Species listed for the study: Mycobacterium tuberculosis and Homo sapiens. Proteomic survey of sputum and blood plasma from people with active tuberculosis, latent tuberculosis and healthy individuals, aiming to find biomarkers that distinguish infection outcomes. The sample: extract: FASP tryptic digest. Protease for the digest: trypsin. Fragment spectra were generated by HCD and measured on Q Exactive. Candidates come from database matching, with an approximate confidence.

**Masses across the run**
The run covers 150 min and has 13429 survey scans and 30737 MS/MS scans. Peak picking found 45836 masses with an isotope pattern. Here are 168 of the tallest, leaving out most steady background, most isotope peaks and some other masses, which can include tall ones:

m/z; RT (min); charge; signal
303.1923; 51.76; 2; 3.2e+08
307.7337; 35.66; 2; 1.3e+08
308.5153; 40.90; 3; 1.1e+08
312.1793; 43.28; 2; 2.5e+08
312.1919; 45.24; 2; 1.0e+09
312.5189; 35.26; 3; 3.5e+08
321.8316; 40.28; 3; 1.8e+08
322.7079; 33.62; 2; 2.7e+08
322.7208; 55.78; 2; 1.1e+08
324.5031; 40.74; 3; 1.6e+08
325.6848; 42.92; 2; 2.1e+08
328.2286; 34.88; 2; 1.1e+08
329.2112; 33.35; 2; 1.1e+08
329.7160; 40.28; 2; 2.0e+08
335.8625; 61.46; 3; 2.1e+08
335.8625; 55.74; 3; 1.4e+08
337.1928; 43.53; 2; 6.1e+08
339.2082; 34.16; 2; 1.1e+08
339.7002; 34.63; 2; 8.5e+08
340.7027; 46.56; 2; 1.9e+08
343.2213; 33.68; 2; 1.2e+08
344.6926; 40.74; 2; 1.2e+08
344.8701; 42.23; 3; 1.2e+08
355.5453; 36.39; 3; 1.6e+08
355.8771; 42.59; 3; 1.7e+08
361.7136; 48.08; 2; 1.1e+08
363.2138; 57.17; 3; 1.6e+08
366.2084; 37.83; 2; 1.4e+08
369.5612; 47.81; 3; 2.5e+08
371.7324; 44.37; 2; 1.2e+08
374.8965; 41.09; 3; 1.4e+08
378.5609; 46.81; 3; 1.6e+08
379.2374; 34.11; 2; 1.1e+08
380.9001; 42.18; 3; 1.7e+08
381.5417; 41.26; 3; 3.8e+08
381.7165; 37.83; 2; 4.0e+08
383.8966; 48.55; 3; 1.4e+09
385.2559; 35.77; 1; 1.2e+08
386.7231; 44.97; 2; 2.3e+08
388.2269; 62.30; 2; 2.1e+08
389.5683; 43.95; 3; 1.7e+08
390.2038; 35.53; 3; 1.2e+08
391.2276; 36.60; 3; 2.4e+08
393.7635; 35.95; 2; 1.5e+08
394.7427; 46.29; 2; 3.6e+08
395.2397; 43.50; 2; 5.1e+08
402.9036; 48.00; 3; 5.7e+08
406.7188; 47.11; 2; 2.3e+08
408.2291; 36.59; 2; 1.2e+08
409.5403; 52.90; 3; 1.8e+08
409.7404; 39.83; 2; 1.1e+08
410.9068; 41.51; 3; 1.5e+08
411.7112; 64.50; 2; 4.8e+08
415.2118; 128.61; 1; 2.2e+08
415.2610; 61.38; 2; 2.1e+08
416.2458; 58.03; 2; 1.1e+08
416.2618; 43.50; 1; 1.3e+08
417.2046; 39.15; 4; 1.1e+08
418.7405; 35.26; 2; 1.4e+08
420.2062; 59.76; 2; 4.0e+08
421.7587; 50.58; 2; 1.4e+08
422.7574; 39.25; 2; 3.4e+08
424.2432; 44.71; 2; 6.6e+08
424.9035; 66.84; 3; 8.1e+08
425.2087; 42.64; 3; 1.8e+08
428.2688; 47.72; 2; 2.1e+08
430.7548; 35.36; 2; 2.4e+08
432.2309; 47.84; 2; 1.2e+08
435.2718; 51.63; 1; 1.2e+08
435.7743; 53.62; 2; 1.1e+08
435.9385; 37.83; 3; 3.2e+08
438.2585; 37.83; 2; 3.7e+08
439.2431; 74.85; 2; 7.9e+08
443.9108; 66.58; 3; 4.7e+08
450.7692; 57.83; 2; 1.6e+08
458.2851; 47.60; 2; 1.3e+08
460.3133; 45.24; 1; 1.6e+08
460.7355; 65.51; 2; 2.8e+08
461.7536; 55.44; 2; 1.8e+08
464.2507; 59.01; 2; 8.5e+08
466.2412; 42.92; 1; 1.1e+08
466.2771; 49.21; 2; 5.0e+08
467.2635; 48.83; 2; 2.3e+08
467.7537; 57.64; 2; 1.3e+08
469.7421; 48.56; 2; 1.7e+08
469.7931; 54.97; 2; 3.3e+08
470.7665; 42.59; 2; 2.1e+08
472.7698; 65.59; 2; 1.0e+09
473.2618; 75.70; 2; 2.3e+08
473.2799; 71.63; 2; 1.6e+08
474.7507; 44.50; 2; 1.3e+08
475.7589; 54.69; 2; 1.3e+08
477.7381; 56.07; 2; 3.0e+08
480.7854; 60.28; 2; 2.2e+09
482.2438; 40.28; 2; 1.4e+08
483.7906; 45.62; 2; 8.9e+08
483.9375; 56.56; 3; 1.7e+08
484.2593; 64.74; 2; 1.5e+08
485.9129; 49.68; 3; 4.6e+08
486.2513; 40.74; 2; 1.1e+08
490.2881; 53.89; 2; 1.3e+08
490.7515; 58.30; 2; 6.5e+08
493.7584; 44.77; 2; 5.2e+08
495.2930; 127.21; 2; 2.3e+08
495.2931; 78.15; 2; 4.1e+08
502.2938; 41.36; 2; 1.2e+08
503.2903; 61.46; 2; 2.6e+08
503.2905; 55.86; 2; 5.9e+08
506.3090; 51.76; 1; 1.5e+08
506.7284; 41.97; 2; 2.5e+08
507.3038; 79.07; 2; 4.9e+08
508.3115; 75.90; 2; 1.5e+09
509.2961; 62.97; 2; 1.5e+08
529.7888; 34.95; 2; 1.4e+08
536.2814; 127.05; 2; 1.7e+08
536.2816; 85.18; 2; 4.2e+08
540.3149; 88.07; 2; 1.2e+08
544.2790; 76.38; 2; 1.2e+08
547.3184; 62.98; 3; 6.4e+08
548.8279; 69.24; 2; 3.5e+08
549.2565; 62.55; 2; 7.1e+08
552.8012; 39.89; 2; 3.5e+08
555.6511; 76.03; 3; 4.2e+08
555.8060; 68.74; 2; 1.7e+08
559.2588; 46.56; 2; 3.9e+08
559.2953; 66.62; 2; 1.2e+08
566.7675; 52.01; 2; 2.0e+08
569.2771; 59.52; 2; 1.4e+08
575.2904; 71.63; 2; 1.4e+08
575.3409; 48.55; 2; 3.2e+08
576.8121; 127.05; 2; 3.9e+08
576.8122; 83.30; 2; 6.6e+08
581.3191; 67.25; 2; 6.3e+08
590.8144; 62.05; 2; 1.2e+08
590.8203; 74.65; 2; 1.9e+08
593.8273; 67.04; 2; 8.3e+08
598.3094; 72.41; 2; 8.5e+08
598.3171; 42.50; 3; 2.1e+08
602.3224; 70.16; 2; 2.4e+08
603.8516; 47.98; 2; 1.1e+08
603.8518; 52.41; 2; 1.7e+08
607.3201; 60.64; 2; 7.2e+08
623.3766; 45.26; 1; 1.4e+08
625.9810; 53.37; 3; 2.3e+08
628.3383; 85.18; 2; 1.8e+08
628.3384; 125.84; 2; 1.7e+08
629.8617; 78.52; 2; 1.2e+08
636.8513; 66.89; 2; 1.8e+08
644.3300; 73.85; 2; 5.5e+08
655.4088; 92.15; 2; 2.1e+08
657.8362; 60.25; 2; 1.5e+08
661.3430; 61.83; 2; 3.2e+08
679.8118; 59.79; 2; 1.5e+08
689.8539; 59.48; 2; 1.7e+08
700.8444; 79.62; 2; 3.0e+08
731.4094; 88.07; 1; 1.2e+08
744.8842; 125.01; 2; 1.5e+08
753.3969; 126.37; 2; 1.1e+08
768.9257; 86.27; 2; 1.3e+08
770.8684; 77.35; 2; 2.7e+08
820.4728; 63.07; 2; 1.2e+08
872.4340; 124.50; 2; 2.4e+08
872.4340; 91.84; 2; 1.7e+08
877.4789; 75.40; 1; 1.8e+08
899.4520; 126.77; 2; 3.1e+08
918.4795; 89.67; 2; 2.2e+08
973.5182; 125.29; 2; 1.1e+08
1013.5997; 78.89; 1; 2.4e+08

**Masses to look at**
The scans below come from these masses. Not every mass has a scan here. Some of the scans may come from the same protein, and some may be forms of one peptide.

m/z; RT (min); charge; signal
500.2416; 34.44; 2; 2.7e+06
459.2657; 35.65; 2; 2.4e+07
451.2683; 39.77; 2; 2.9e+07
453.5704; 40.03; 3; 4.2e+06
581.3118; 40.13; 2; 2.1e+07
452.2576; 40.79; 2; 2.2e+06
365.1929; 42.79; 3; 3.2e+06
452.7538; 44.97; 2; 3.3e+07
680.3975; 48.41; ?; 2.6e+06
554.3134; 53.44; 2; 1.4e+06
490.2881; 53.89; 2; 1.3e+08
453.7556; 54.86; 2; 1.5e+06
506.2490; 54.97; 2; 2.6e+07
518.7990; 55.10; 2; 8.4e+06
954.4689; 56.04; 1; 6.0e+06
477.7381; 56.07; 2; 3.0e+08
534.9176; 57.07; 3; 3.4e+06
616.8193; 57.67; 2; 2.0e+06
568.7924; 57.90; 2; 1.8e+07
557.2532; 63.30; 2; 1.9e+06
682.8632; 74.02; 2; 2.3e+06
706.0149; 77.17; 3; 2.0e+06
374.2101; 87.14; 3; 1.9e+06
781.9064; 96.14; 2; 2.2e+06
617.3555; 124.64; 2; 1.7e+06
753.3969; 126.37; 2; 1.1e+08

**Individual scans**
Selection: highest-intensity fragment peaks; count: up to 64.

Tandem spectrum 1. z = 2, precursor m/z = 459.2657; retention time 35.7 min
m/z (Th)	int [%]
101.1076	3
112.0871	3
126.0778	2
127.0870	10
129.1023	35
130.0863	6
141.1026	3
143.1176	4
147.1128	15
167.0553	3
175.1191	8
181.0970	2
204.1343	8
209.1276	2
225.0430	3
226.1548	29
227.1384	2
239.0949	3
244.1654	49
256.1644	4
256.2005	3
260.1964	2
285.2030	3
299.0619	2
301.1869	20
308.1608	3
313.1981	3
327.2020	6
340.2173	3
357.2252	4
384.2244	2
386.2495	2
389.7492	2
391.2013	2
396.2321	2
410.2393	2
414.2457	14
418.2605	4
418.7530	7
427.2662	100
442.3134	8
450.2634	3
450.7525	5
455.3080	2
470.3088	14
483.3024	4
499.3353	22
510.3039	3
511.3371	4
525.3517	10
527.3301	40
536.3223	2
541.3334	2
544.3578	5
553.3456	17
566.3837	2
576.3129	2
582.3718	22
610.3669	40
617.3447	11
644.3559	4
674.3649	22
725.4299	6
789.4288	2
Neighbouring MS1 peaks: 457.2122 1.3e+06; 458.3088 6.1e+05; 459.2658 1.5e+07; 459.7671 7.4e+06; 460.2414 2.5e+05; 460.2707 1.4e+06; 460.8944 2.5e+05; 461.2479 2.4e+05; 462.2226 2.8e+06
Proposed peptide: [Carbamidomethyl]-RVTIM[Oxidation]PK
Reliability: 0.70
Not ruled out: anything else, probability 0.30
Source protein: Histone H3.1 (H3C1, P68431) (or a close relative), if the peptide is right
Fragment ions: 101.1076 immonium K, 112.0871 immonium R-NH3, 129.1023 y_1-H2O, 130.0863 y_1-NH3, 147.1128 y_1, 226.1548 y_2-H2O, 227.1384 y_2-NH3, 244.1654 y_2, 285.2030 a_2, 313.1981 b_2, 327.2020 y_3-CH4SO, 386.2495 a_3, 391.2013 y_3, 396.2321 b_3-H2O, 414.2457 b_3, 427.2662 precursor-CH4SO²⁺, 450.2634 precursor-H2O²⁺, 450.7525 precursor-NH3²⁺, 499.3353 a_4, 510.3039 b_4-NH3, 527.3301 b_4, 541.3334 y_5-CH4SO, 610.3669 b_5-CH4SO, 674.3649 b_5

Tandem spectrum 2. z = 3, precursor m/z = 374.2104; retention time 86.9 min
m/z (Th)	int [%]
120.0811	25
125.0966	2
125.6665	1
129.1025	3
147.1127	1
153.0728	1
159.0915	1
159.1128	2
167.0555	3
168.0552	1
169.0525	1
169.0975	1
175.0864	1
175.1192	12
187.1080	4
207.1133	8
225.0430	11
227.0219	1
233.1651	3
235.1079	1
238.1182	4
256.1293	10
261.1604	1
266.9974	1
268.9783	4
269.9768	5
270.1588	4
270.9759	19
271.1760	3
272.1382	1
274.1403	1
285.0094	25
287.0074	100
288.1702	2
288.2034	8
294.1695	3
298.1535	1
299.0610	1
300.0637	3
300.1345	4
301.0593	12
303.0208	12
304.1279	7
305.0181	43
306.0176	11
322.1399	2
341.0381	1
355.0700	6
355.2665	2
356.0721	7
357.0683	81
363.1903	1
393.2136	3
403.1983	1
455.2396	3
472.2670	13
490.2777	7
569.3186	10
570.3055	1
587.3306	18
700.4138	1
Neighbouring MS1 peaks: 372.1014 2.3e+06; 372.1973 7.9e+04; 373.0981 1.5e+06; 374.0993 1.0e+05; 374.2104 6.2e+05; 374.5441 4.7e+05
Proposed peptide: VSSFLPW[Oxidation]IR
Reliability: 0.75
Not ruled out: anything else, probability 0.25
Source protein: Cathepsin G (CTSG, P08311), if the peptide is right
Fragment ions: 120.0811 immonium F, 159.0915 immonium W, 159.1128 a_2, 169.0975 b_2-H2O, 175.1192 y_1, 187.1080 b_2, 256.1293 b_3-H2O, 271.1760 y_2-NH3, 274.1403 b_3, 288.2034 y_2, 294.1695 y_4²⁺, 403.1983 b_4-H2O, 472.2670 y_3-H2O, 490.2777 y_3, 569.3186 y_4-H2O, 570.3055 y_4-NH3, 587.3306 y_4, 700.4138 y_5

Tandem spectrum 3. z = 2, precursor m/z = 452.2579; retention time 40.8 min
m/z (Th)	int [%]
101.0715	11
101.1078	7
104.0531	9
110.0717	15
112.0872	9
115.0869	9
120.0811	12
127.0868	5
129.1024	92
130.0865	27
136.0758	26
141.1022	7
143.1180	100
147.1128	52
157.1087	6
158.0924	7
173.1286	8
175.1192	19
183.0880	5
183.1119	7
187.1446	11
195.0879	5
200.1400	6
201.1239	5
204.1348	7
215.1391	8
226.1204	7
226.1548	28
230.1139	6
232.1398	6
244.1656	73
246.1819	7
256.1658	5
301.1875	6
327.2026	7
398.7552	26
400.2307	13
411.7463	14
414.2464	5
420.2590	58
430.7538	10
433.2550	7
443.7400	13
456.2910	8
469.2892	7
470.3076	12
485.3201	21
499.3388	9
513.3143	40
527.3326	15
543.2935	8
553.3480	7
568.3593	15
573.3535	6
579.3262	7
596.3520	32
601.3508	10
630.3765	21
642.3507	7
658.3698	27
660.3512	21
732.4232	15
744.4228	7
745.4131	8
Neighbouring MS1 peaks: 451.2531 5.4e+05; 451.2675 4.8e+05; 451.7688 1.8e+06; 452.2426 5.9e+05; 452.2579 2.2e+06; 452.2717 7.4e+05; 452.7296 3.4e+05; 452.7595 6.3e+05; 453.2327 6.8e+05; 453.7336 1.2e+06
Proposed peptide: [Carbamyl]-RVTIM[Oxidation]PK
Reliability: 0.85
Not ruled out: anything else, probability 0.15
Source protein: Histone H3.1 (H3C1, P68431) (or a close relative)
Fragment ions: 101.1078 immonium K, 104.0531 immonium M, 112.0872 immonium R-NH3, 129.1024 y_1-H2O, 130.0865 y_1-NH3, 147.1128 y_1, 226.1548 y_2-H2O, 244.1656 y_2, 327.2026 y_3-CH4SO, 400.2307 b_3, 420.2590 precursor-CH4SO²⁺, 443.7400 precursor-NH3²⁺, 485.3201 a_4, 513.3143 b_4, 596.3520 b_5-CH4SO, 660.3512 b_5

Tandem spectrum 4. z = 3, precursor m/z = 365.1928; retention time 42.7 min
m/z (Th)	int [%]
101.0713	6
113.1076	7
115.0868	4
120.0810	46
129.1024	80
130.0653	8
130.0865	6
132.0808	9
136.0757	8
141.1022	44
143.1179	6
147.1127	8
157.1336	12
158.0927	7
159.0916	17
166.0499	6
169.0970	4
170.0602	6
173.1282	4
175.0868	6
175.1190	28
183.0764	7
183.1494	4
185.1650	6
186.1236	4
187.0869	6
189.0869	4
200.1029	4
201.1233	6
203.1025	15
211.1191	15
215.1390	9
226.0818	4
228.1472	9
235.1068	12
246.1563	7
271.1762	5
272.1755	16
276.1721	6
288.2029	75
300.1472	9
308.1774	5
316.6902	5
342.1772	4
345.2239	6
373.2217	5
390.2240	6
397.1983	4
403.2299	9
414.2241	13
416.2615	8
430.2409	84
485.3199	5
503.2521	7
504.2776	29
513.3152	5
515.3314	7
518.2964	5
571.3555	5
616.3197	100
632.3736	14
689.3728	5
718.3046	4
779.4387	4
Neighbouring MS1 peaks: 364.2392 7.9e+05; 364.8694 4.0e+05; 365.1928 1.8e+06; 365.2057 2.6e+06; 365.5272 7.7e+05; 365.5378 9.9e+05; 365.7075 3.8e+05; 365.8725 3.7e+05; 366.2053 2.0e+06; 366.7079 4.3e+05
Proposed peptide: AQDFKTDLR
Reliability: 0.99
Source protein: Histone H3.1 (H3C1, P68431) (or a close relative)
Fragment ions: 101.0713 immonium Q, 120.0810 immonium F, 158.0927 y_1-NH3, 175.1190 y_1, 183.0764 b_2-NH3, 200.1029 b_2, 271.1762 y_2-NH3, 288.2029 y_2, 308.1774 y_5-NH3²⁺, 316.6902 y_5²⁺, 390.2240 y_6²⁺, 403.2299 y_3, 503.2521 y_8-NH3²⁺, 504.2776 y_4, 632.3736 y_5, 779.4387 y_6

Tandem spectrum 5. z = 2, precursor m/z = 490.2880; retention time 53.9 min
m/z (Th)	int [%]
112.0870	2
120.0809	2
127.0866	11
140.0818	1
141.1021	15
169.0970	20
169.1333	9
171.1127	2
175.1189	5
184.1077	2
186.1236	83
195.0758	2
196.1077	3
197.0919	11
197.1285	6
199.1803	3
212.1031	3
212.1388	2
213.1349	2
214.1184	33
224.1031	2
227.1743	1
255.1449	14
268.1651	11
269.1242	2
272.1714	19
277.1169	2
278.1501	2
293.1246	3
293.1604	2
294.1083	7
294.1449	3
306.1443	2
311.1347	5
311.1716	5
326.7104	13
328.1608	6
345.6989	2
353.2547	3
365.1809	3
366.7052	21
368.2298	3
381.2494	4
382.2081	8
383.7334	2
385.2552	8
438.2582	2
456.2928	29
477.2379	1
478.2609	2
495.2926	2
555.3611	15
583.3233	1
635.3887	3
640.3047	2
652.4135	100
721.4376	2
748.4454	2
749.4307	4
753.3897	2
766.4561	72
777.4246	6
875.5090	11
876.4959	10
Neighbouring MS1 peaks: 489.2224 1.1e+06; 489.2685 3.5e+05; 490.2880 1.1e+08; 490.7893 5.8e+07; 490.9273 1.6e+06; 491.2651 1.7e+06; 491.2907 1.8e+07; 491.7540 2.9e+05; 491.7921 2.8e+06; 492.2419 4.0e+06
Proposed peptide: NVNPVALPR
Reliability: 0.99
Source protein: Cathepsin G (CTSG, P08311)
Fragment ions: 112.0870 immonium R-NH3, 169.1333 internal PV-CO, 171.1127 internal VA, 175.1189 y_1, 184.1077 internal NP-CO, 186.1236 a_2, 196.1077 b_2-H2O, 197.0919 b_2-NH3, 197.1285 internal PV, 212.1031 internal NP, 214.1184 b_2, 255.1449 y_2-NH3, 268.1651 internal PVA, 272.1714 y_2, 311.1347 b_3-NH3, 311.1716 internal VNP, 326.7104 y_6²⁺, 328.1608 b_3, 368.2298 y_3-NH3, 381.2494 internal PVAL, 382.2081 internal NPVA, 383.7334 y_7²⁺, 385.2552 y_3, 456.2928 y_4, 555.3611 y_5, 635.3887 y_6-NH3, 652.4135 y_6, 749.4307 y_7-NH3, 766.4561 y_7

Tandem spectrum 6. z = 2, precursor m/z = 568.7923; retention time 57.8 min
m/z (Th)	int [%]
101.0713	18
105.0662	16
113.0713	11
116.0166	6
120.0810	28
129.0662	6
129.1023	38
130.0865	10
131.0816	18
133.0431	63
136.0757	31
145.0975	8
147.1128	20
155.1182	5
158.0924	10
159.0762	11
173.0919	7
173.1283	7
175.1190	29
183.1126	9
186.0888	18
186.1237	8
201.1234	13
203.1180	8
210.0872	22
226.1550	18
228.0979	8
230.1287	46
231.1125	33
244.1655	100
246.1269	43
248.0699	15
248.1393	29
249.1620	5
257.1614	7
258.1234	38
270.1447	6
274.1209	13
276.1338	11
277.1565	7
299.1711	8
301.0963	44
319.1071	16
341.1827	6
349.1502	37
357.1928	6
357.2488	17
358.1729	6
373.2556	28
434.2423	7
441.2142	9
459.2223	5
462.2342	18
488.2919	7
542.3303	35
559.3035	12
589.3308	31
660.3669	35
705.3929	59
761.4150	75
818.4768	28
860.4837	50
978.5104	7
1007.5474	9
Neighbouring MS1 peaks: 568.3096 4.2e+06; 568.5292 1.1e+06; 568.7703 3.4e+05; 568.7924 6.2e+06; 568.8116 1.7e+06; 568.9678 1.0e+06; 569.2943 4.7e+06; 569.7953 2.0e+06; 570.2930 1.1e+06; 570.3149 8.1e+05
Proposed peptide: ASC[Carbamidomethyl]LYGQLPK
Reliability: 0.99
Source protein: Glutathione S-transferase P (GSTP1, P09211)
Fragment ions: 101.0713 immonium Q, 129.1023 y_1-H2O, 130.0865 y_1-NH3, 131.0816 a_2, 133.0431 immonium C(cam), 136.0757 immonium Y, 147.1128 y_1, 159.0762 b_2, 226.1550 y_2-H2O, 244.1655 y_2, 299.1711 internal GQL, 301.0963 b_3-H2O, 319.1071 b_3, 349.1502 internal YGQ, 357.2488 y_3, 462.2342 internal LYGQ, 542.3303 y_5, 705.3929 y_6, 818.4768 y_7, 978.5104 y_8
Apparently also in the isolation window: QFVTATDVVR (2+), giving 175.1190 y_1, 276.1338 b_2, 373.2556 y_3, 589.3308 y_5, 660.3669 y_6, 761.4150 y_7, 860.4837 y_8, 1007.5474 y_9

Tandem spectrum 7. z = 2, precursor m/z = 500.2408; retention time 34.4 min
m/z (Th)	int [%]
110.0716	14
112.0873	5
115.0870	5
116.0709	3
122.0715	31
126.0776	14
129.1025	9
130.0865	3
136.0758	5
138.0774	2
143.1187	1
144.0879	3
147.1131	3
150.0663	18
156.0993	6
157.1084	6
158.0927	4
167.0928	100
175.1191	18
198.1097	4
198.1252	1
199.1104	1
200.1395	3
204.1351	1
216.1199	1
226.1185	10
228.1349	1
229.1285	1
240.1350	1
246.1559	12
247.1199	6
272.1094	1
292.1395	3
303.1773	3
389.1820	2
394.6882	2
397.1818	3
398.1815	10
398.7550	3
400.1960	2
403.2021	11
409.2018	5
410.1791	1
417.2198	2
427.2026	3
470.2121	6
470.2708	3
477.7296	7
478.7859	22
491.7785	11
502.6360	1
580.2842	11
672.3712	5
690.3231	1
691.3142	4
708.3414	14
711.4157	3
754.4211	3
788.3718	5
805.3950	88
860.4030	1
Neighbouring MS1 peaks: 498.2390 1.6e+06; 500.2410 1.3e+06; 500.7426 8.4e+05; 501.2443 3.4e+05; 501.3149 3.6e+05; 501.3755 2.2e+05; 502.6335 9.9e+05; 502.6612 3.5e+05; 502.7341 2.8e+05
Proposed peptide: H[Carbamidomethyl]PQYNQR
Reliability: 0.60
Not ruled out: [Carbamidomethyl]-HPQYNQR, probability 0.30
Source protein: Cathepsin G (CTSG, P08311)
Fragment ions for the leading candidate: 110.0716 immonium H, 112.0873 immonium R-NH3, 136.0758 immonium Y, 157.1084 y_1-H2O, 158.0927 y_1-NH3, 167.0928 a_1, 175.1191 y_1, 198.1252 internal PQ-CO, 226.1185 internal PQ, 292.1395 b_2, 303.1773 y_2, 389.1820 internal PQY, 394.6882 y_6-NH3²⁺, 400.1960 y_3-NH3, 403.2021 y_6²⁺, 417.2198 y_3, 580.2842 y_4, 691.3142 y_5-NH3, 708.3414 y_5, 788.3718 y_6-NH3, 805.3950 y_6

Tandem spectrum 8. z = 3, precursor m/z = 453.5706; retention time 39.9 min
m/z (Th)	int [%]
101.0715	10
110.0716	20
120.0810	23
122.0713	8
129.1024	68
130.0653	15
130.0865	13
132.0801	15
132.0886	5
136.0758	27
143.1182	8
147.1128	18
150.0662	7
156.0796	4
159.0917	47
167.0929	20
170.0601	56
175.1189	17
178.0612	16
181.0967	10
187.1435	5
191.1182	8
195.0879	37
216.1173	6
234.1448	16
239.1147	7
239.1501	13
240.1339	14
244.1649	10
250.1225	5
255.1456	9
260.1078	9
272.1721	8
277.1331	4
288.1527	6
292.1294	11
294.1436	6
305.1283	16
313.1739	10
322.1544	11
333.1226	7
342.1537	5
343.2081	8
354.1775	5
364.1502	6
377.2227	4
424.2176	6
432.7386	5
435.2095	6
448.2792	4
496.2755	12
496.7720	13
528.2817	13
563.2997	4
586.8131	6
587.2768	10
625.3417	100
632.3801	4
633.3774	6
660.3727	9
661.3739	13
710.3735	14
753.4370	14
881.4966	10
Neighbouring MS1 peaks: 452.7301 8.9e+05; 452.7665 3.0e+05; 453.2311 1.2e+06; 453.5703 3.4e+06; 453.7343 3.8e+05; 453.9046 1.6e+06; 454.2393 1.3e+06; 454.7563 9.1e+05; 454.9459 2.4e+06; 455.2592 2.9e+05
Proposed peptide: WYQQKPGQAPR
Reliability: 0.99
Source protein: Immunoglobulin kappa variable 3-15 (IGKV3-15, P01624) (or a close relative)
Fragment ions: 101.0715 immonium Q, 136.0758 immonium Y, 159.0917 immonium W, 175.1189 y_1, 255.1456 y_2-NH3, 272.1721 y_2, 313.1739 y_6²⁺, 322.1544 a_2, 343.2081 y_3, 354.1775 internal PGQA, 377.2227 y_7²⁺, 432.7386 y_8-NH3²⁺, 496.7720 y_9-NH3²⁺, 586.8131 y_10²⁺, 625.3417 y_6, 753.4370 y_7, 881.4966 y_8

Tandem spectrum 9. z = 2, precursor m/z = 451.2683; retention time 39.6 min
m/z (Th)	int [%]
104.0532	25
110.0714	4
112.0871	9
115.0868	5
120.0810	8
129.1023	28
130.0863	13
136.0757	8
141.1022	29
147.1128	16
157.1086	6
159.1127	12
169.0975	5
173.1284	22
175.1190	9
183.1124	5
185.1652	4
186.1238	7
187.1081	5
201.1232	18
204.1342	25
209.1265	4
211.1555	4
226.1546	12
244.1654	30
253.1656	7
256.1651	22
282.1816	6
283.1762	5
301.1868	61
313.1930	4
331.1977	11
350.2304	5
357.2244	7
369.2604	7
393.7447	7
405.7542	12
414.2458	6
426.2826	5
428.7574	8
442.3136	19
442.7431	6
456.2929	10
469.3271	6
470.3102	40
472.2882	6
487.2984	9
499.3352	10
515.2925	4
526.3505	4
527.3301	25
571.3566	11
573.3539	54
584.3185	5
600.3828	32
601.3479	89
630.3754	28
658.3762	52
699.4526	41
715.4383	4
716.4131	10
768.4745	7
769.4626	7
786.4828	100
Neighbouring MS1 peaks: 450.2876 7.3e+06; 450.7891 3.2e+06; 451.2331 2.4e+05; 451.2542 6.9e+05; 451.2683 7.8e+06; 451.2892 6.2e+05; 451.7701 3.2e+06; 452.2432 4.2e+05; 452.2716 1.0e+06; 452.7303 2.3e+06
Proposed peptide: RVTIMPK[Carbamidomethyl]
Reliability: 0.20
Not ruled out: RVTIM[Carbamidomethyl]PK, probability 0.05; anything else, probability 0.75
Source protein: Histone H3.1 (H3C1, P68431) (or a close relative), if the peptide is right
Fragment ions for the leading candidate: 104.0532 immonium M, 112.0871 immonium R-NH3, 186.1238 y_1-H2O, 187.1081 y_1-NH3, 204.1342 y_1, 283.1762 y_2-H2O, 301.1868 y_2, 357.2244 b_3, 442.3136 a_4, 470.3102 b_4, 573.3539 a_5, 584.3185 b_5-NH3, 601.3479 b_5

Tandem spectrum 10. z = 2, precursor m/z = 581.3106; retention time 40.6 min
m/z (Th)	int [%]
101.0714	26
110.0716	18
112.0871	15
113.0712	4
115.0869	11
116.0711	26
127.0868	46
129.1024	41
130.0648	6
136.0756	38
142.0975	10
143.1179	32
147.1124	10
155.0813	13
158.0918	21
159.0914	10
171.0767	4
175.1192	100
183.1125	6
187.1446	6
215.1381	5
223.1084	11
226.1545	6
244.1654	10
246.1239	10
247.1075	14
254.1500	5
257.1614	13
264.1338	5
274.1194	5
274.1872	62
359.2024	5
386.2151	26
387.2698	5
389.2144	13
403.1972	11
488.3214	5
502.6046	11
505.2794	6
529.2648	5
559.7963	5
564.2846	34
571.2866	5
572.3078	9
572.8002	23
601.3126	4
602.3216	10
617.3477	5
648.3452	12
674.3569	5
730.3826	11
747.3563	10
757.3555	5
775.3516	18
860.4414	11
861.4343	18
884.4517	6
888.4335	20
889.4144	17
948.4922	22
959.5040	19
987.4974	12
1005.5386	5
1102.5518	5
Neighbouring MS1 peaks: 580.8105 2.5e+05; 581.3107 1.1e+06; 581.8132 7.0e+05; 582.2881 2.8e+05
Proposed peptide: [Carbamidomethyl]-RSNVC[Carbamidomethyl]TLVR
Reliability: 0.85
Not ruled out: anything else, probability 0.15
Source protein: Neutrophil elastase (ELANE, P08246)
Fragment ions: 112.0871 immonium R-NH3, 158.0918 y_1-NH3, 175.1192 y_1, 257.1614 y_2-NH3, 274.1872 y_2, 387.2698 y_3, 488.3214 y_4, 572.3078 precursor-H2O²⁺, 572.8002 precursor-NH3²⁺, 648.3452 y_5, 730.3826 y_6-NH3, 747.3563 a_6, 775.3516 b_6, 860.4414 a_7, 888.4335 b_7, 948.4922 y_8, 959.5040 a_8, 987.4974 b_8

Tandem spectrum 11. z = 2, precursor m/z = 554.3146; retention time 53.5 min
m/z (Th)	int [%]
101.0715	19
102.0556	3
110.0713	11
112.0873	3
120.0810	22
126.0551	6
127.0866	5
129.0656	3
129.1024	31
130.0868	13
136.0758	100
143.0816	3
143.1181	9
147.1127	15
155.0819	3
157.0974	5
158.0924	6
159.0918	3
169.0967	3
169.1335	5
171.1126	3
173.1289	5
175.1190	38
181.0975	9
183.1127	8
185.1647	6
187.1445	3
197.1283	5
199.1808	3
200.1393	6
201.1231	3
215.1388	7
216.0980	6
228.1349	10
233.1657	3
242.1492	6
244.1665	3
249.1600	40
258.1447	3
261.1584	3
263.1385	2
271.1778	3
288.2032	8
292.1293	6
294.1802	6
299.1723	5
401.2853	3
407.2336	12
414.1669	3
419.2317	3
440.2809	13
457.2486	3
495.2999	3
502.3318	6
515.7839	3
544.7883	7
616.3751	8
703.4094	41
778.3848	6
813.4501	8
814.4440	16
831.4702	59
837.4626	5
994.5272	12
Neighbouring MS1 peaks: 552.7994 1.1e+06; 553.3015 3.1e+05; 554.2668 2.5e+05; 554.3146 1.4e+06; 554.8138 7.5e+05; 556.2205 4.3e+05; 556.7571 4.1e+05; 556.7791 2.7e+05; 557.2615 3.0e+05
Proposed peptide: LYQSNTILR
Reliability: 0.99
Source protein: Glutathione S-transferase P (GSTP1, P09211)
Fragment ions: 101.0715 immonium Q, 112.0873 immonium R-NH3, 136.0758 immonium Y, 158.0924 y_1-NH3, 175.1190 y_1, 187.1445 internal TI-CO, 197.1283 internal TI-H2O, 215.1388 internal TI, 216.0980 internal QS, 249.1600 a_2, 271.1778 y_2-NH3, 288.2032 y_2, 292.1293 internal YQ, 401.2853 y_3, 407.2336 y_7-H2O²⁺, 502.3318 y_4, 616.3751 y_5, 703.4094 y_6, 813.4501 y_7-H2O, 814.4440 y_7-NH3, 831.4702 y_7, 994.5272 y_8

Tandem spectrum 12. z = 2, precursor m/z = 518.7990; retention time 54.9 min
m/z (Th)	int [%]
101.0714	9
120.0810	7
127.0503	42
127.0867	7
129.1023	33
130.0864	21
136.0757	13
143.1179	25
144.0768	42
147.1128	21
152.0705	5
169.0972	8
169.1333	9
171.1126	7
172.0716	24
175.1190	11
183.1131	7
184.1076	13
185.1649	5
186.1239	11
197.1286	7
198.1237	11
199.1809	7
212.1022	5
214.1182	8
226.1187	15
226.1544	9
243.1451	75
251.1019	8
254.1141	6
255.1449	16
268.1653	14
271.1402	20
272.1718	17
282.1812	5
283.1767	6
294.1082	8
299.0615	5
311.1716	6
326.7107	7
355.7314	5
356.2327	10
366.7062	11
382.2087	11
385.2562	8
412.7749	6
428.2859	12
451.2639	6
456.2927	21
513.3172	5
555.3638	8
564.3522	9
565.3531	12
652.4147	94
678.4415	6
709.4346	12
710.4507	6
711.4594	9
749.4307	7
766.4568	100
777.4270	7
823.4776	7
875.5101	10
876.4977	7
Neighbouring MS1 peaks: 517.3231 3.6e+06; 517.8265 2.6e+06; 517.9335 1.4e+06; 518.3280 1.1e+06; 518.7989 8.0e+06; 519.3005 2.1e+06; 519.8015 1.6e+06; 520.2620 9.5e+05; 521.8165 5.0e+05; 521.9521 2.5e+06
Relative to scan 5, the neutral mass is about 57.02 Da heavier. Recurring here: that scan's y_1, y_2, y_3, y_4, y_5, y_6, y_6²⁺ and y_7. Moved by the same mass: that scan's b_2 to 271.1402.
Proposed peptide: [Carbamidomethyl]-NVNPVALPR
Reliability: 0.85
Not ruled out: anything else, probability 0.15
Source protein: Cathepsin G (CTSG, P08311)
Fragment ions: 143.1179 internal VA-CO, 144.0768 a_1, 169.1333 internal PV-CO, 171.1126 internal VA, 172.0716 b_1, 175.1190 y_1, 184.1076 internal NP-CO, 186.1239 internal VN-CO, 197.1286 internal PV, 212.1022 internal NP, 214.1182 internal VN, 243.1451 a_2, 254.1141 b_2-NH3, 255.1449 y_2-NH3, 268.1653 internal PVA, 271.1402 b_2, 272.1718 y_2, 282.1812 internal ALP, 311.1716 internal VNP, 326.7107 y_6²⁺, 382.2087 internal NPVA, 385.2562 y_3, 456.2927 y_4, 555.3638 y_5, 652.4147 y_6, 749.4307 y_7-NH3, 766.4568 y_7

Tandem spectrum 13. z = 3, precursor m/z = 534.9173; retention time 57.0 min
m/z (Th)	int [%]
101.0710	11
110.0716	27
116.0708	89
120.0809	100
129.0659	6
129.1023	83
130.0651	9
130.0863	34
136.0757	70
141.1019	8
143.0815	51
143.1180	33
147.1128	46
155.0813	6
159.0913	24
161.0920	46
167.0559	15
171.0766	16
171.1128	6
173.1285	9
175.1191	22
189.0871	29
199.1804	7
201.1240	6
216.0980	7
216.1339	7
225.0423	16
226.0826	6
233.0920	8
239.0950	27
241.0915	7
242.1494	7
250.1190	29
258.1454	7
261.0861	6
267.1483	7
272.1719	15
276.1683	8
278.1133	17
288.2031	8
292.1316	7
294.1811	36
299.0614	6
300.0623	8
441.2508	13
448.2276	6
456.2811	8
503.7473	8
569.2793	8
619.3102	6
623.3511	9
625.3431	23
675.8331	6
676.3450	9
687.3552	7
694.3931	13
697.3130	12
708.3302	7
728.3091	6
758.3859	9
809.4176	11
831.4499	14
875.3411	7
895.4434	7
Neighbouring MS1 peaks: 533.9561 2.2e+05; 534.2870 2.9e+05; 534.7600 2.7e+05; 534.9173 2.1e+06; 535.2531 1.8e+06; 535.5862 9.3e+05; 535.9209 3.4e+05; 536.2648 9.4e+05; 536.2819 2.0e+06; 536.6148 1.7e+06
Proposed peptide: STNYNQHAM[Oxidation]VFFK
Reliability: 0.99
Source protein: Neutrophil gelatinase-associated lipocalin (LCN2, P80188)
Fragment ions: 101.0710 immonium Q, 110.0716 immonium H, 120.0809 immonium F, 129.1023 y_1-H2O, 130.0863 y_1-NH3, 136.0757 immonium Y, 147.1128 y_1, 161.0920 a_2, 171.0766 b_2-H2O, 189.0871 b_2, 276.1683 y_2-H2O, 294.1811 y_2, 441.2508 y_3, 448.2276 y_7²⁺, 503.7473 y_8-NH3²⁺, 569.2793 y_9²⁺, 623.3511 y_5-CH4SO, 687.3552 y_5, 694.3931 y_6-CH4SO, 758.3859 y_6, 831.4499 y_7-CH4SO, 895.4434 y_7

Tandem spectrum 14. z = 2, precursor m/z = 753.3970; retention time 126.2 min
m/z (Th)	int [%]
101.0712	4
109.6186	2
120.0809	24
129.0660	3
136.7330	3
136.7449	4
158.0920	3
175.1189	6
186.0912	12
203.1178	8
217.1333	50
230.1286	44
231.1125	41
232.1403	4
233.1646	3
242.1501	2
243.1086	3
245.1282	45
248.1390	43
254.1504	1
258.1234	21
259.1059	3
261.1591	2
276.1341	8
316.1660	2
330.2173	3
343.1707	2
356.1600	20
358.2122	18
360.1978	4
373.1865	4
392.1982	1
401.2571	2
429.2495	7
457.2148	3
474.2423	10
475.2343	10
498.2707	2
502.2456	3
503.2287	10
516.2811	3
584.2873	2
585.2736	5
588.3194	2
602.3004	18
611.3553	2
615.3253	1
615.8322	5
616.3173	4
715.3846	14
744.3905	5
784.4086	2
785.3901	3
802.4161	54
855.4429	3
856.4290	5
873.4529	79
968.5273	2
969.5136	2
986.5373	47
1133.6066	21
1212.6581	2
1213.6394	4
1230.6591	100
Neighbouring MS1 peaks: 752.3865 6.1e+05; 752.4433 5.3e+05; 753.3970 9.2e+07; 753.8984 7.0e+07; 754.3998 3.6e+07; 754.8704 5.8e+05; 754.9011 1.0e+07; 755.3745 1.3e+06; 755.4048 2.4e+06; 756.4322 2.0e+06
Proposed peptide: QFPFLASIQNQGR
Reliability: 0.99
Source protein: Azurocidin (AZU1, P20160)
Fragment ions: 101.0712 a_1, 120.0809 immonium F, 158.0920 y_1-NH3, 175.1189 y_1, 217.1333 internal FP-CO, 232.1403 y_2, 233.1646 internal FL-CO, 242.1501 internal IQ, 243.1086 internal QN, 245.1282 internal FP, 248.1390 a_2, 258.1234 b_2-H2O, 259.1059 b_2-NH3, 261.1591 internal FL, 276.1341 b_2, 343.1707 y_3-NH3, 356.1600 b_3-NH3, 358.2122 internal PFL, 360.1978 y_3, 373.1865 b_3, 392.1982 internal FPF, 429.2495 internal PFLA, 457.2148 y_4-NH3, 474.2423 y_4, 502.2456 b_4-H2O, 503.2287 b_4-NH3, 516.2811 internal PFLAS, 585.2736 y_5-NH3, 602.3004 y_5, 615.3253 b_5-H2O, 615.8322 y_11²⁺, 616.3173 b_5-NH3, 715.3846 y_6, 744.3905 precursor-H2O²⁺, 784.4086 y_7-H2O, 785.3901 y_7-NH3, 802.4161 y_7, 855.4429 y_8-H2O, 856.4290 y_8-NH3, 873.4529 y_8, 968.5273 y_9-H2O, 969.5136 y_9-NH3, 986.5373 y_9, 1133.6066 y_10, 1212.6581 y_11-H2O, 1213.6394 y_11-NH3, 1230.6591 y_11

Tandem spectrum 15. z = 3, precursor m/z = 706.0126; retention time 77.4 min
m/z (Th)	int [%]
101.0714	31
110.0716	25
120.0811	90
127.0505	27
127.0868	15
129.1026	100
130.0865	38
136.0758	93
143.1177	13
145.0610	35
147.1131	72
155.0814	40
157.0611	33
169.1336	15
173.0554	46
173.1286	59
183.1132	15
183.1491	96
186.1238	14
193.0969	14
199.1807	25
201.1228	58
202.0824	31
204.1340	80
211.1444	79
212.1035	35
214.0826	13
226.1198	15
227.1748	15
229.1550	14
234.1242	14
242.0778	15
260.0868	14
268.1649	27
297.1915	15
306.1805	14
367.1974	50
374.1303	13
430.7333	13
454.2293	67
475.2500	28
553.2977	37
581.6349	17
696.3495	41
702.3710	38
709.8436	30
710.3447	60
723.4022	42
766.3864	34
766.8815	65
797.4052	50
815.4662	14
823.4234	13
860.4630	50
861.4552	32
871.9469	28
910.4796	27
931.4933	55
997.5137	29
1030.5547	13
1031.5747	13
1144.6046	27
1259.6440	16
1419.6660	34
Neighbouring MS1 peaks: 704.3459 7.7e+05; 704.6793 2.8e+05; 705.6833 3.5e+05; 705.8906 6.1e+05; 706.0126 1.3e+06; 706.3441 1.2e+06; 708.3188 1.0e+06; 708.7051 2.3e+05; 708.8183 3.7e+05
Proposed peptide: GDSGGPLLC[Carbamidomethyl]N[Deamidated]NVAHGIVSYGK
Reliability: 0.85
Not ruled out: GDSGGPLLC[Carbamidomethyl]NN[Deamidated]VAHGIVSYGK, probability 0.10
Source protein: Cathepsin G (CTSG, P08311)
Fragment ions for the leading candidate: 110.0716 immonium H, 127.0868 internal GP-CO, 129.1026 y_1-H2O, 130.0865 y_1-NH3, 136.0758 immonium Y, 145.0610 a_2, 147.1131 y_1, 155.0814 internal GP, 173.0554 b_2, 183.1491 internal PL-CO, 186.1238 y_2-H2O, 199.1807 internal LL-CO, 202.0824 internal SGG, 204.1340 y_2, 211.1444 internal PL, 212.1035 internal GGP, 227.1748 internal LL, 242.0778 b_3-H2O, 260.0868 b_3, 268.1649 internal GPL, 367.1974 y_3, 374.1303 b_5, 430.7333 y_8²⁺, 454.2293 y_4, 553.2977 y_5, 710.3447 y_13²⁺, 723.4022 y_7, 766.8815 y_14²⁺, 823.4234 y_15²⁺, 860.4630 y_8, 871.9469 y_16²⁺, 931.4933 y_9, 1030.5547 y_10, 1144.6046 y_11, 1259.6440 y_12, 1419.6660 y_13

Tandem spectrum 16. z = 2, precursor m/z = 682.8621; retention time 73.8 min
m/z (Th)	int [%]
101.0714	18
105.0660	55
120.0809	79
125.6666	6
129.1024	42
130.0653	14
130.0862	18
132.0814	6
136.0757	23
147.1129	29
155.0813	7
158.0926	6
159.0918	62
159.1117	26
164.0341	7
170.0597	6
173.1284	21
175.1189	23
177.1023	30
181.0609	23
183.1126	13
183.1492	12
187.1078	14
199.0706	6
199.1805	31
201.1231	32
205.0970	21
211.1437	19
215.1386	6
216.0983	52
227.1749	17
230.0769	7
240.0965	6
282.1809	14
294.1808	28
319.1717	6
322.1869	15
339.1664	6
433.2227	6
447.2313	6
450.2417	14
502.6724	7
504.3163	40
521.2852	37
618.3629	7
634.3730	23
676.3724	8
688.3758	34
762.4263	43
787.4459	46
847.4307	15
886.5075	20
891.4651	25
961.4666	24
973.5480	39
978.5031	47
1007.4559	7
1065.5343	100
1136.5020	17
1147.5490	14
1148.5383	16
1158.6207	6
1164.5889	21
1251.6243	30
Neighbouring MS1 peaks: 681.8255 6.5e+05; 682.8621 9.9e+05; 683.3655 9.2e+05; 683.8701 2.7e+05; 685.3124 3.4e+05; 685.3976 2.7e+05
Proposed peptide: ISVSSEQLAQFR
Reliability: 0.99
Source protein: Carbonic anhydrase 1 (CA1, P00915)
Fragment ions: 101.0714 immonium Q, 120.0809 immonium F, 158.0926 y_1-NH3, 173.1284 a_2, 175.1189 y_1, 183.1126 b_2-H2O, 201.1231 b_2, 282.1809 b_3-H2O, 322.1869 y_2, 433.2227 y_3-NH3, 450.2417 y_3, 521.2852 y_4, 634.3730 y_5, 762.4263 y_6, 891.4651 y_7, 961.4666 y_8-NH3, 978.5031 y_8, 1065.5343 y_9, 1164.5889 y_10, 1251.6243 y_11

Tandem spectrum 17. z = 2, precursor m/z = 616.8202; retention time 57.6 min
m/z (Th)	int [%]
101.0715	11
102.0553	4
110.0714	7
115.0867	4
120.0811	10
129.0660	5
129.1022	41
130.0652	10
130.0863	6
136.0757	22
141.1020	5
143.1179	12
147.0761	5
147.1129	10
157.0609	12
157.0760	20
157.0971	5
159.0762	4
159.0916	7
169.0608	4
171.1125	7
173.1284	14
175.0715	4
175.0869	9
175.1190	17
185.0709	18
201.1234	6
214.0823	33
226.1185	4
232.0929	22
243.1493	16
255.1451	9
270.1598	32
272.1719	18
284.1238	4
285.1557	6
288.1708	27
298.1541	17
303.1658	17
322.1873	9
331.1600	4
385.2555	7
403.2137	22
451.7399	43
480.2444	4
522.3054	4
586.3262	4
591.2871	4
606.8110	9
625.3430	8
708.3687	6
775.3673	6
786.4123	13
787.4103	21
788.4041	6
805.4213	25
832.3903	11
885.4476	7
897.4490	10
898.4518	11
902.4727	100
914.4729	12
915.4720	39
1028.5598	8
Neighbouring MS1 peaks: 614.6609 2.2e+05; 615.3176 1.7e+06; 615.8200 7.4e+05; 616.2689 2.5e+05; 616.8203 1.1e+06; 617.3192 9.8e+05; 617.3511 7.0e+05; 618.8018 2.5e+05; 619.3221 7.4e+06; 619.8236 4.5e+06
Proposed peptide: SSGVPPE[Carbamidomethyl]VFTR
Reliability: 0.90
Source protein: Cathepsin G (CTSG, P08311)
Fragment ions: 120.0811 immonium F, 147.0761 a_2, 157.0609 b_2-H2O, 175.0715 b_2, 175.1190 y_1, 214.0823 b_3-H2O, 232.0929 b_3, 303.1658 a_4, 331.1600 b_4, 403.2137 y_6²⁺, 451.7399 y_7²⁺, 480.2444 internal VPPE[Carbamidomethyl], 522.3054 y_4, 708.3687 y_5, 787.4103 y_6-H2O, 805.4213 y_6, 885.4476 y_7-NH3, 902.4727 y_7

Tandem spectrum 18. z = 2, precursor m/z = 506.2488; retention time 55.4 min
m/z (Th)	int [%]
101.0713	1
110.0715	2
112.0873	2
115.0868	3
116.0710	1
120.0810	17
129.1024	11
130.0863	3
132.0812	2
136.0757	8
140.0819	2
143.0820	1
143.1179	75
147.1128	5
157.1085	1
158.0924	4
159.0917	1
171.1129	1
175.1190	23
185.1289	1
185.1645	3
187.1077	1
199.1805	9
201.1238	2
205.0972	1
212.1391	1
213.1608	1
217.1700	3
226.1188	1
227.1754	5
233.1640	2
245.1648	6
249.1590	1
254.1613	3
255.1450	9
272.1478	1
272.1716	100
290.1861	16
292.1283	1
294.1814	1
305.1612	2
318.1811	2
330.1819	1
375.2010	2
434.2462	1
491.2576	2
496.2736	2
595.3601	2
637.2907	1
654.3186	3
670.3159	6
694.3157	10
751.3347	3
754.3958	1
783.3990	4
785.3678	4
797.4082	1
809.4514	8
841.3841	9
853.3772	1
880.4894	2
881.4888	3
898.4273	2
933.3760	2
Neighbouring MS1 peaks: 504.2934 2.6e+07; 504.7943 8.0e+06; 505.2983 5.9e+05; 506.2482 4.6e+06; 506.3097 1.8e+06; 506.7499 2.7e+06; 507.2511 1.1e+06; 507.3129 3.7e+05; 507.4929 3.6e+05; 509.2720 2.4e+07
Proposed peptide: [Carbamidomethyl]-IFGSYDPR
Reliability: 0.90
Source protein: Cathepsin G (CTSG, P08311)
Fragment ions: 112.0873 immonium R-NH3, 120.0810 immonium F, 136.0757 immonium Y, 143.1179 a_1, 157.1085 y_1-H2O, 158.0924 y_1-NH3, 171.1129 b_1, 175.1190 y_1, 205.0972 internal FG, 254.1613 y_2-H2O, 255.1450 y_2-NH3, 272.1716 y_2, 290.1861 a_2, 292.1283 internal FGS, 318.1811 b_2, 375.2010 b_3, 637.2907 y_5, 694.3157 y_6, 841.3841 y_7

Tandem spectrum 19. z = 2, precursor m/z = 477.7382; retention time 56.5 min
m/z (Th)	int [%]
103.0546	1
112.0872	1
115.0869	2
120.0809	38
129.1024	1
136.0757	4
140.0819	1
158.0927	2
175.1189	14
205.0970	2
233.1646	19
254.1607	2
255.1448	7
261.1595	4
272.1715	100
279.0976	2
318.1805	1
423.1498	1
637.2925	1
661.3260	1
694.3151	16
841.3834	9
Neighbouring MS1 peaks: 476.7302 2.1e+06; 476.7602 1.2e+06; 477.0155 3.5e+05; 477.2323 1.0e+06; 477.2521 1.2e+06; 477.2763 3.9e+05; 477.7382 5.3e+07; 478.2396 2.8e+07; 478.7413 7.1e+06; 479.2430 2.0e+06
Relative to scan 18, the neutral mass is about 57.02 Da lighter. Shared peaks include that scan's y_1, y_2, y_5, y_6 and y_7. Shifted by that mass: scan 18's b_2 to 261.1595, b_3 to 318.1805.
Proposed peptide: IFGSYDPR
Reliability: 0.99
Source protein: Cathepsin G (CTSG, P08311)
Fragment ions: 112.0872 immonium R-NH3, 120.0809 immonium F, 136.0757 immonium Y, 158.0927 y_1-NH3, 175.1189 y_1, 205.0970 internal FG, 233.1646 a_2, 254.1607 y_2-H2O, 255.1448 y_2-NH3, 261.1595 b_2, 272.1715 y_2, 279.0976 internal YD, 318.1805 b_3, 423.1498 internal GSYD, 637.2925 y_5, 694.3151 y_6, 841.3834 y_7

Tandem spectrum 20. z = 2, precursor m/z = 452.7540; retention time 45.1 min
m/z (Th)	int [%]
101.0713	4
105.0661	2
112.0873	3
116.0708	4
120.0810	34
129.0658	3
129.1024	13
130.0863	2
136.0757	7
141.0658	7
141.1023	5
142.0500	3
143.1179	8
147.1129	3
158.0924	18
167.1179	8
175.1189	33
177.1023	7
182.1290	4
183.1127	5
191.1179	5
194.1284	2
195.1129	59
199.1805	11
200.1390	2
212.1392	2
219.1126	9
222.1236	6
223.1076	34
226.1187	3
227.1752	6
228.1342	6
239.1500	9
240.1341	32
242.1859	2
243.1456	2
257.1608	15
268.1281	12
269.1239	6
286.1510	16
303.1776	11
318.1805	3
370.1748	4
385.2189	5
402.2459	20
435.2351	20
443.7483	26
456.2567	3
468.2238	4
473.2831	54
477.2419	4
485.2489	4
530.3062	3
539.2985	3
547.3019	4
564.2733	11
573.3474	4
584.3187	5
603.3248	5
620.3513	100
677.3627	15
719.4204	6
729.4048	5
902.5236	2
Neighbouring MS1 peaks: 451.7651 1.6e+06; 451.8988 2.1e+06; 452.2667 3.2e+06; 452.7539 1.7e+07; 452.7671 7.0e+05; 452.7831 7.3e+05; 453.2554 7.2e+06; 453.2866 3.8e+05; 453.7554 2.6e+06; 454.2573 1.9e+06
Proposed peptide: [Carbamidomethyl]-QVFAVQR
Reliability: 0.75
Not ruled out: anything else, probability 0.25
Source protein: Neutrophil elastase (ELANE, P08246), if the peptide is right
Fragment ions: 101.0713 immonium Q, 112.0873 immonium R-NH3, 120.0810 immonium F, 158.0924 a_1, 175.1189 y_1, 191.1179 internal FA-CO, 200.1390 internal VQ-CO, 219.1126 internal FA, 228.1342 internal VQ, 257.1608 a_2, 268.1281 b_2-NH3, 286.1510 y_2-NH3, 303.1776 y_2, 318.1805 internal VFA, 385.2189 y_3-NH3, 402.2459 y_3, 443.7483 precursor-H2O²⁺, 456.2567 y_4-NH3, 473.2831 y_4, 485.2489 b_4-H2O, 584.3187 b_5-H2O, 603.3248 y_5-NH3, 620.3513 y_5, 719.4204 y_6

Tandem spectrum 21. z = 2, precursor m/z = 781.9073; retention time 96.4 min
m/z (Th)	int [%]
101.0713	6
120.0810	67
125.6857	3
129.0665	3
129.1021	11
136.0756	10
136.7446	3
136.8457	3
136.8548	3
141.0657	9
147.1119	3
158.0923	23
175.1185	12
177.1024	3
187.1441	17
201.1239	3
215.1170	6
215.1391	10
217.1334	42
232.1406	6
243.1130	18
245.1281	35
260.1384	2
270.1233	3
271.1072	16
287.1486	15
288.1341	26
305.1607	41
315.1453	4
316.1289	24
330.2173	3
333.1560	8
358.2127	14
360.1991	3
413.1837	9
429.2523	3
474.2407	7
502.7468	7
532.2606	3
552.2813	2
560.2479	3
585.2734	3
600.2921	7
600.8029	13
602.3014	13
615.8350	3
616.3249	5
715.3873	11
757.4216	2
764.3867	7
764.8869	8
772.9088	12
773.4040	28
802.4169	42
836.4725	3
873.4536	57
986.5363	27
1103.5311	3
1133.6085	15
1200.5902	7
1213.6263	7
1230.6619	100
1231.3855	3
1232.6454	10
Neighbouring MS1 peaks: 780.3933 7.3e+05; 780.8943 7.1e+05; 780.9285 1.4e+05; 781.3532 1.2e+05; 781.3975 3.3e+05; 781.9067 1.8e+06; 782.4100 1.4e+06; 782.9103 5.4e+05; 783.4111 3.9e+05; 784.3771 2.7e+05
Proposed peptide: [Carbamidomethyl]-QFPFLASIQNQGR
Reliability: 0.30
Not ruled out: anything else, probability 0.70
Source protein: Azurocidin (AZU1, P20160), if the peptide is right
Fragment ions: 101.0713 immonium Q, 120.0810 immonium F, 158.0923 a_1, 175.1185 y_1, 201.1239 internal SI, 215.1170 y_2-NH3, 217.1334 internal FP-CO, 232.1406 y_2, 245.1281 internal FP, 305.1607 a_2, 315.1453 b_2-H2O, 316.1289 b_2-NH3, 333.1560 b_2, 358.2127 internal PFL, 360.1991 y_3, 413.1837 b_3-NH3, 429.2523 internal PFLA, 474.2407 y_4, 560.2479 b_4-NH3, 585.2734 y_5-NH3, 602.3014 y_5, 615.8350 y_11²⁺, 715.3873 y_6, 772.9088 precursor-H2O²⁺, 802.4169 y_7, 873.4536 y_8, 986.5363 y_9, 1133.6085 y_10, 1213.6263 y_11-NH3, 1230.6619 y_11

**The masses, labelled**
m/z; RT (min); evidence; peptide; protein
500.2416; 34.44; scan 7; H[Carbamidomethyl]PQYNQR (site uncertain); CTSG
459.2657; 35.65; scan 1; [Carbamidomethyl]-RVTIM[Oxidation]PK (uncertain); H3C1 (or a close relative), if the peptide is right
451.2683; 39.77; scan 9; RVTIMPK[Carbamidomethyl] (only a guess); H3C1 (or a close relative), if the peptide is right
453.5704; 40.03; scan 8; WYQQKPGQAPR; IGKV3-15 (or a close relative)
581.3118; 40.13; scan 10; [Carbamidomethyl]-RSNVC[Carbamidomethyl]TLVR; ELANE
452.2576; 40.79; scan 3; [Carbamyl]-RVTIM[Oxidation]PK; H3C1 (or a close relative)
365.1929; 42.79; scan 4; AQDFKTDLR; H3C1 (or a close relative)
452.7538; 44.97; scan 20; [Carbamidomethyl]-QVFAVQR (uncertain); ELANE, if the peptide is right
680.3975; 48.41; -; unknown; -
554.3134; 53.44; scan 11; LYQSNTILR; GSTP1
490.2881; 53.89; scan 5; NVNPVALPR; CTSG
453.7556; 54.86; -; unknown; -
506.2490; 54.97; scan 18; [Carbamidomethyl]-IFGSYDPR; CTSG
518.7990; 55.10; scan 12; [Carbamidomethyl]-NVNPVALPR; CTSG
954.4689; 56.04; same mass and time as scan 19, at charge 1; IFGSYDPR; CTSG
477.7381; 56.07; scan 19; IFGSYDPR; CTSG
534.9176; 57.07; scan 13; STNYNQHAM[Oxidation]VFFK; LCN2
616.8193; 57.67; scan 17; SSGVPPE[Carbamidomethyl]VFTR; CTSG
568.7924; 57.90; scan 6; ASC[Carbamidomethyl]LYGQLPK; GSTP1
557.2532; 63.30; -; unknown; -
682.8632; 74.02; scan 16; ISVSSEQLAQFR; CA1
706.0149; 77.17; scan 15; GDSGGPLLC[Carbamidomethyl]N[Deamidated]NVAHGIVSYGK (site uncertain); CTSG
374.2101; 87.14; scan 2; VSSFLPW[Oxidation]IR (uncertain); CTSG, if the peptide is right
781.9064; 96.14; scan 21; [Carbamidomethyl]-QFPFLASIQNQGR (only a guess); AZU1, if the peptide is right
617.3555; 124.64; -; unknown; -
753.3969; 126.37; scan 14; QFPFLASIQNQGR; AZU1

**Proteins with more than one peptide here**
- Scans 3 and 4: 2 peptides of Histone H3.1 (H3C1, P68431). These scans cover residues 76-84 and 117-123 of its 136 residues. Each could also come from a close relative. Scans 1 and 9 may belong here too.
- Scans 5, 7, 12, 15, 17, 18 and 19: 5 peptides of Cathepsin G (CTSG, P08311). These scans cover residues 97-103, 123-131, 175-182 and 199-230 of its 255 residues. Scan 2 may belong here too.
- Scans 6 and 11: 2 peptides of Glutathione S-transferase P (GSTP1, P09211). These scans cover residues 46-55 and 63-71 of its 210 residues.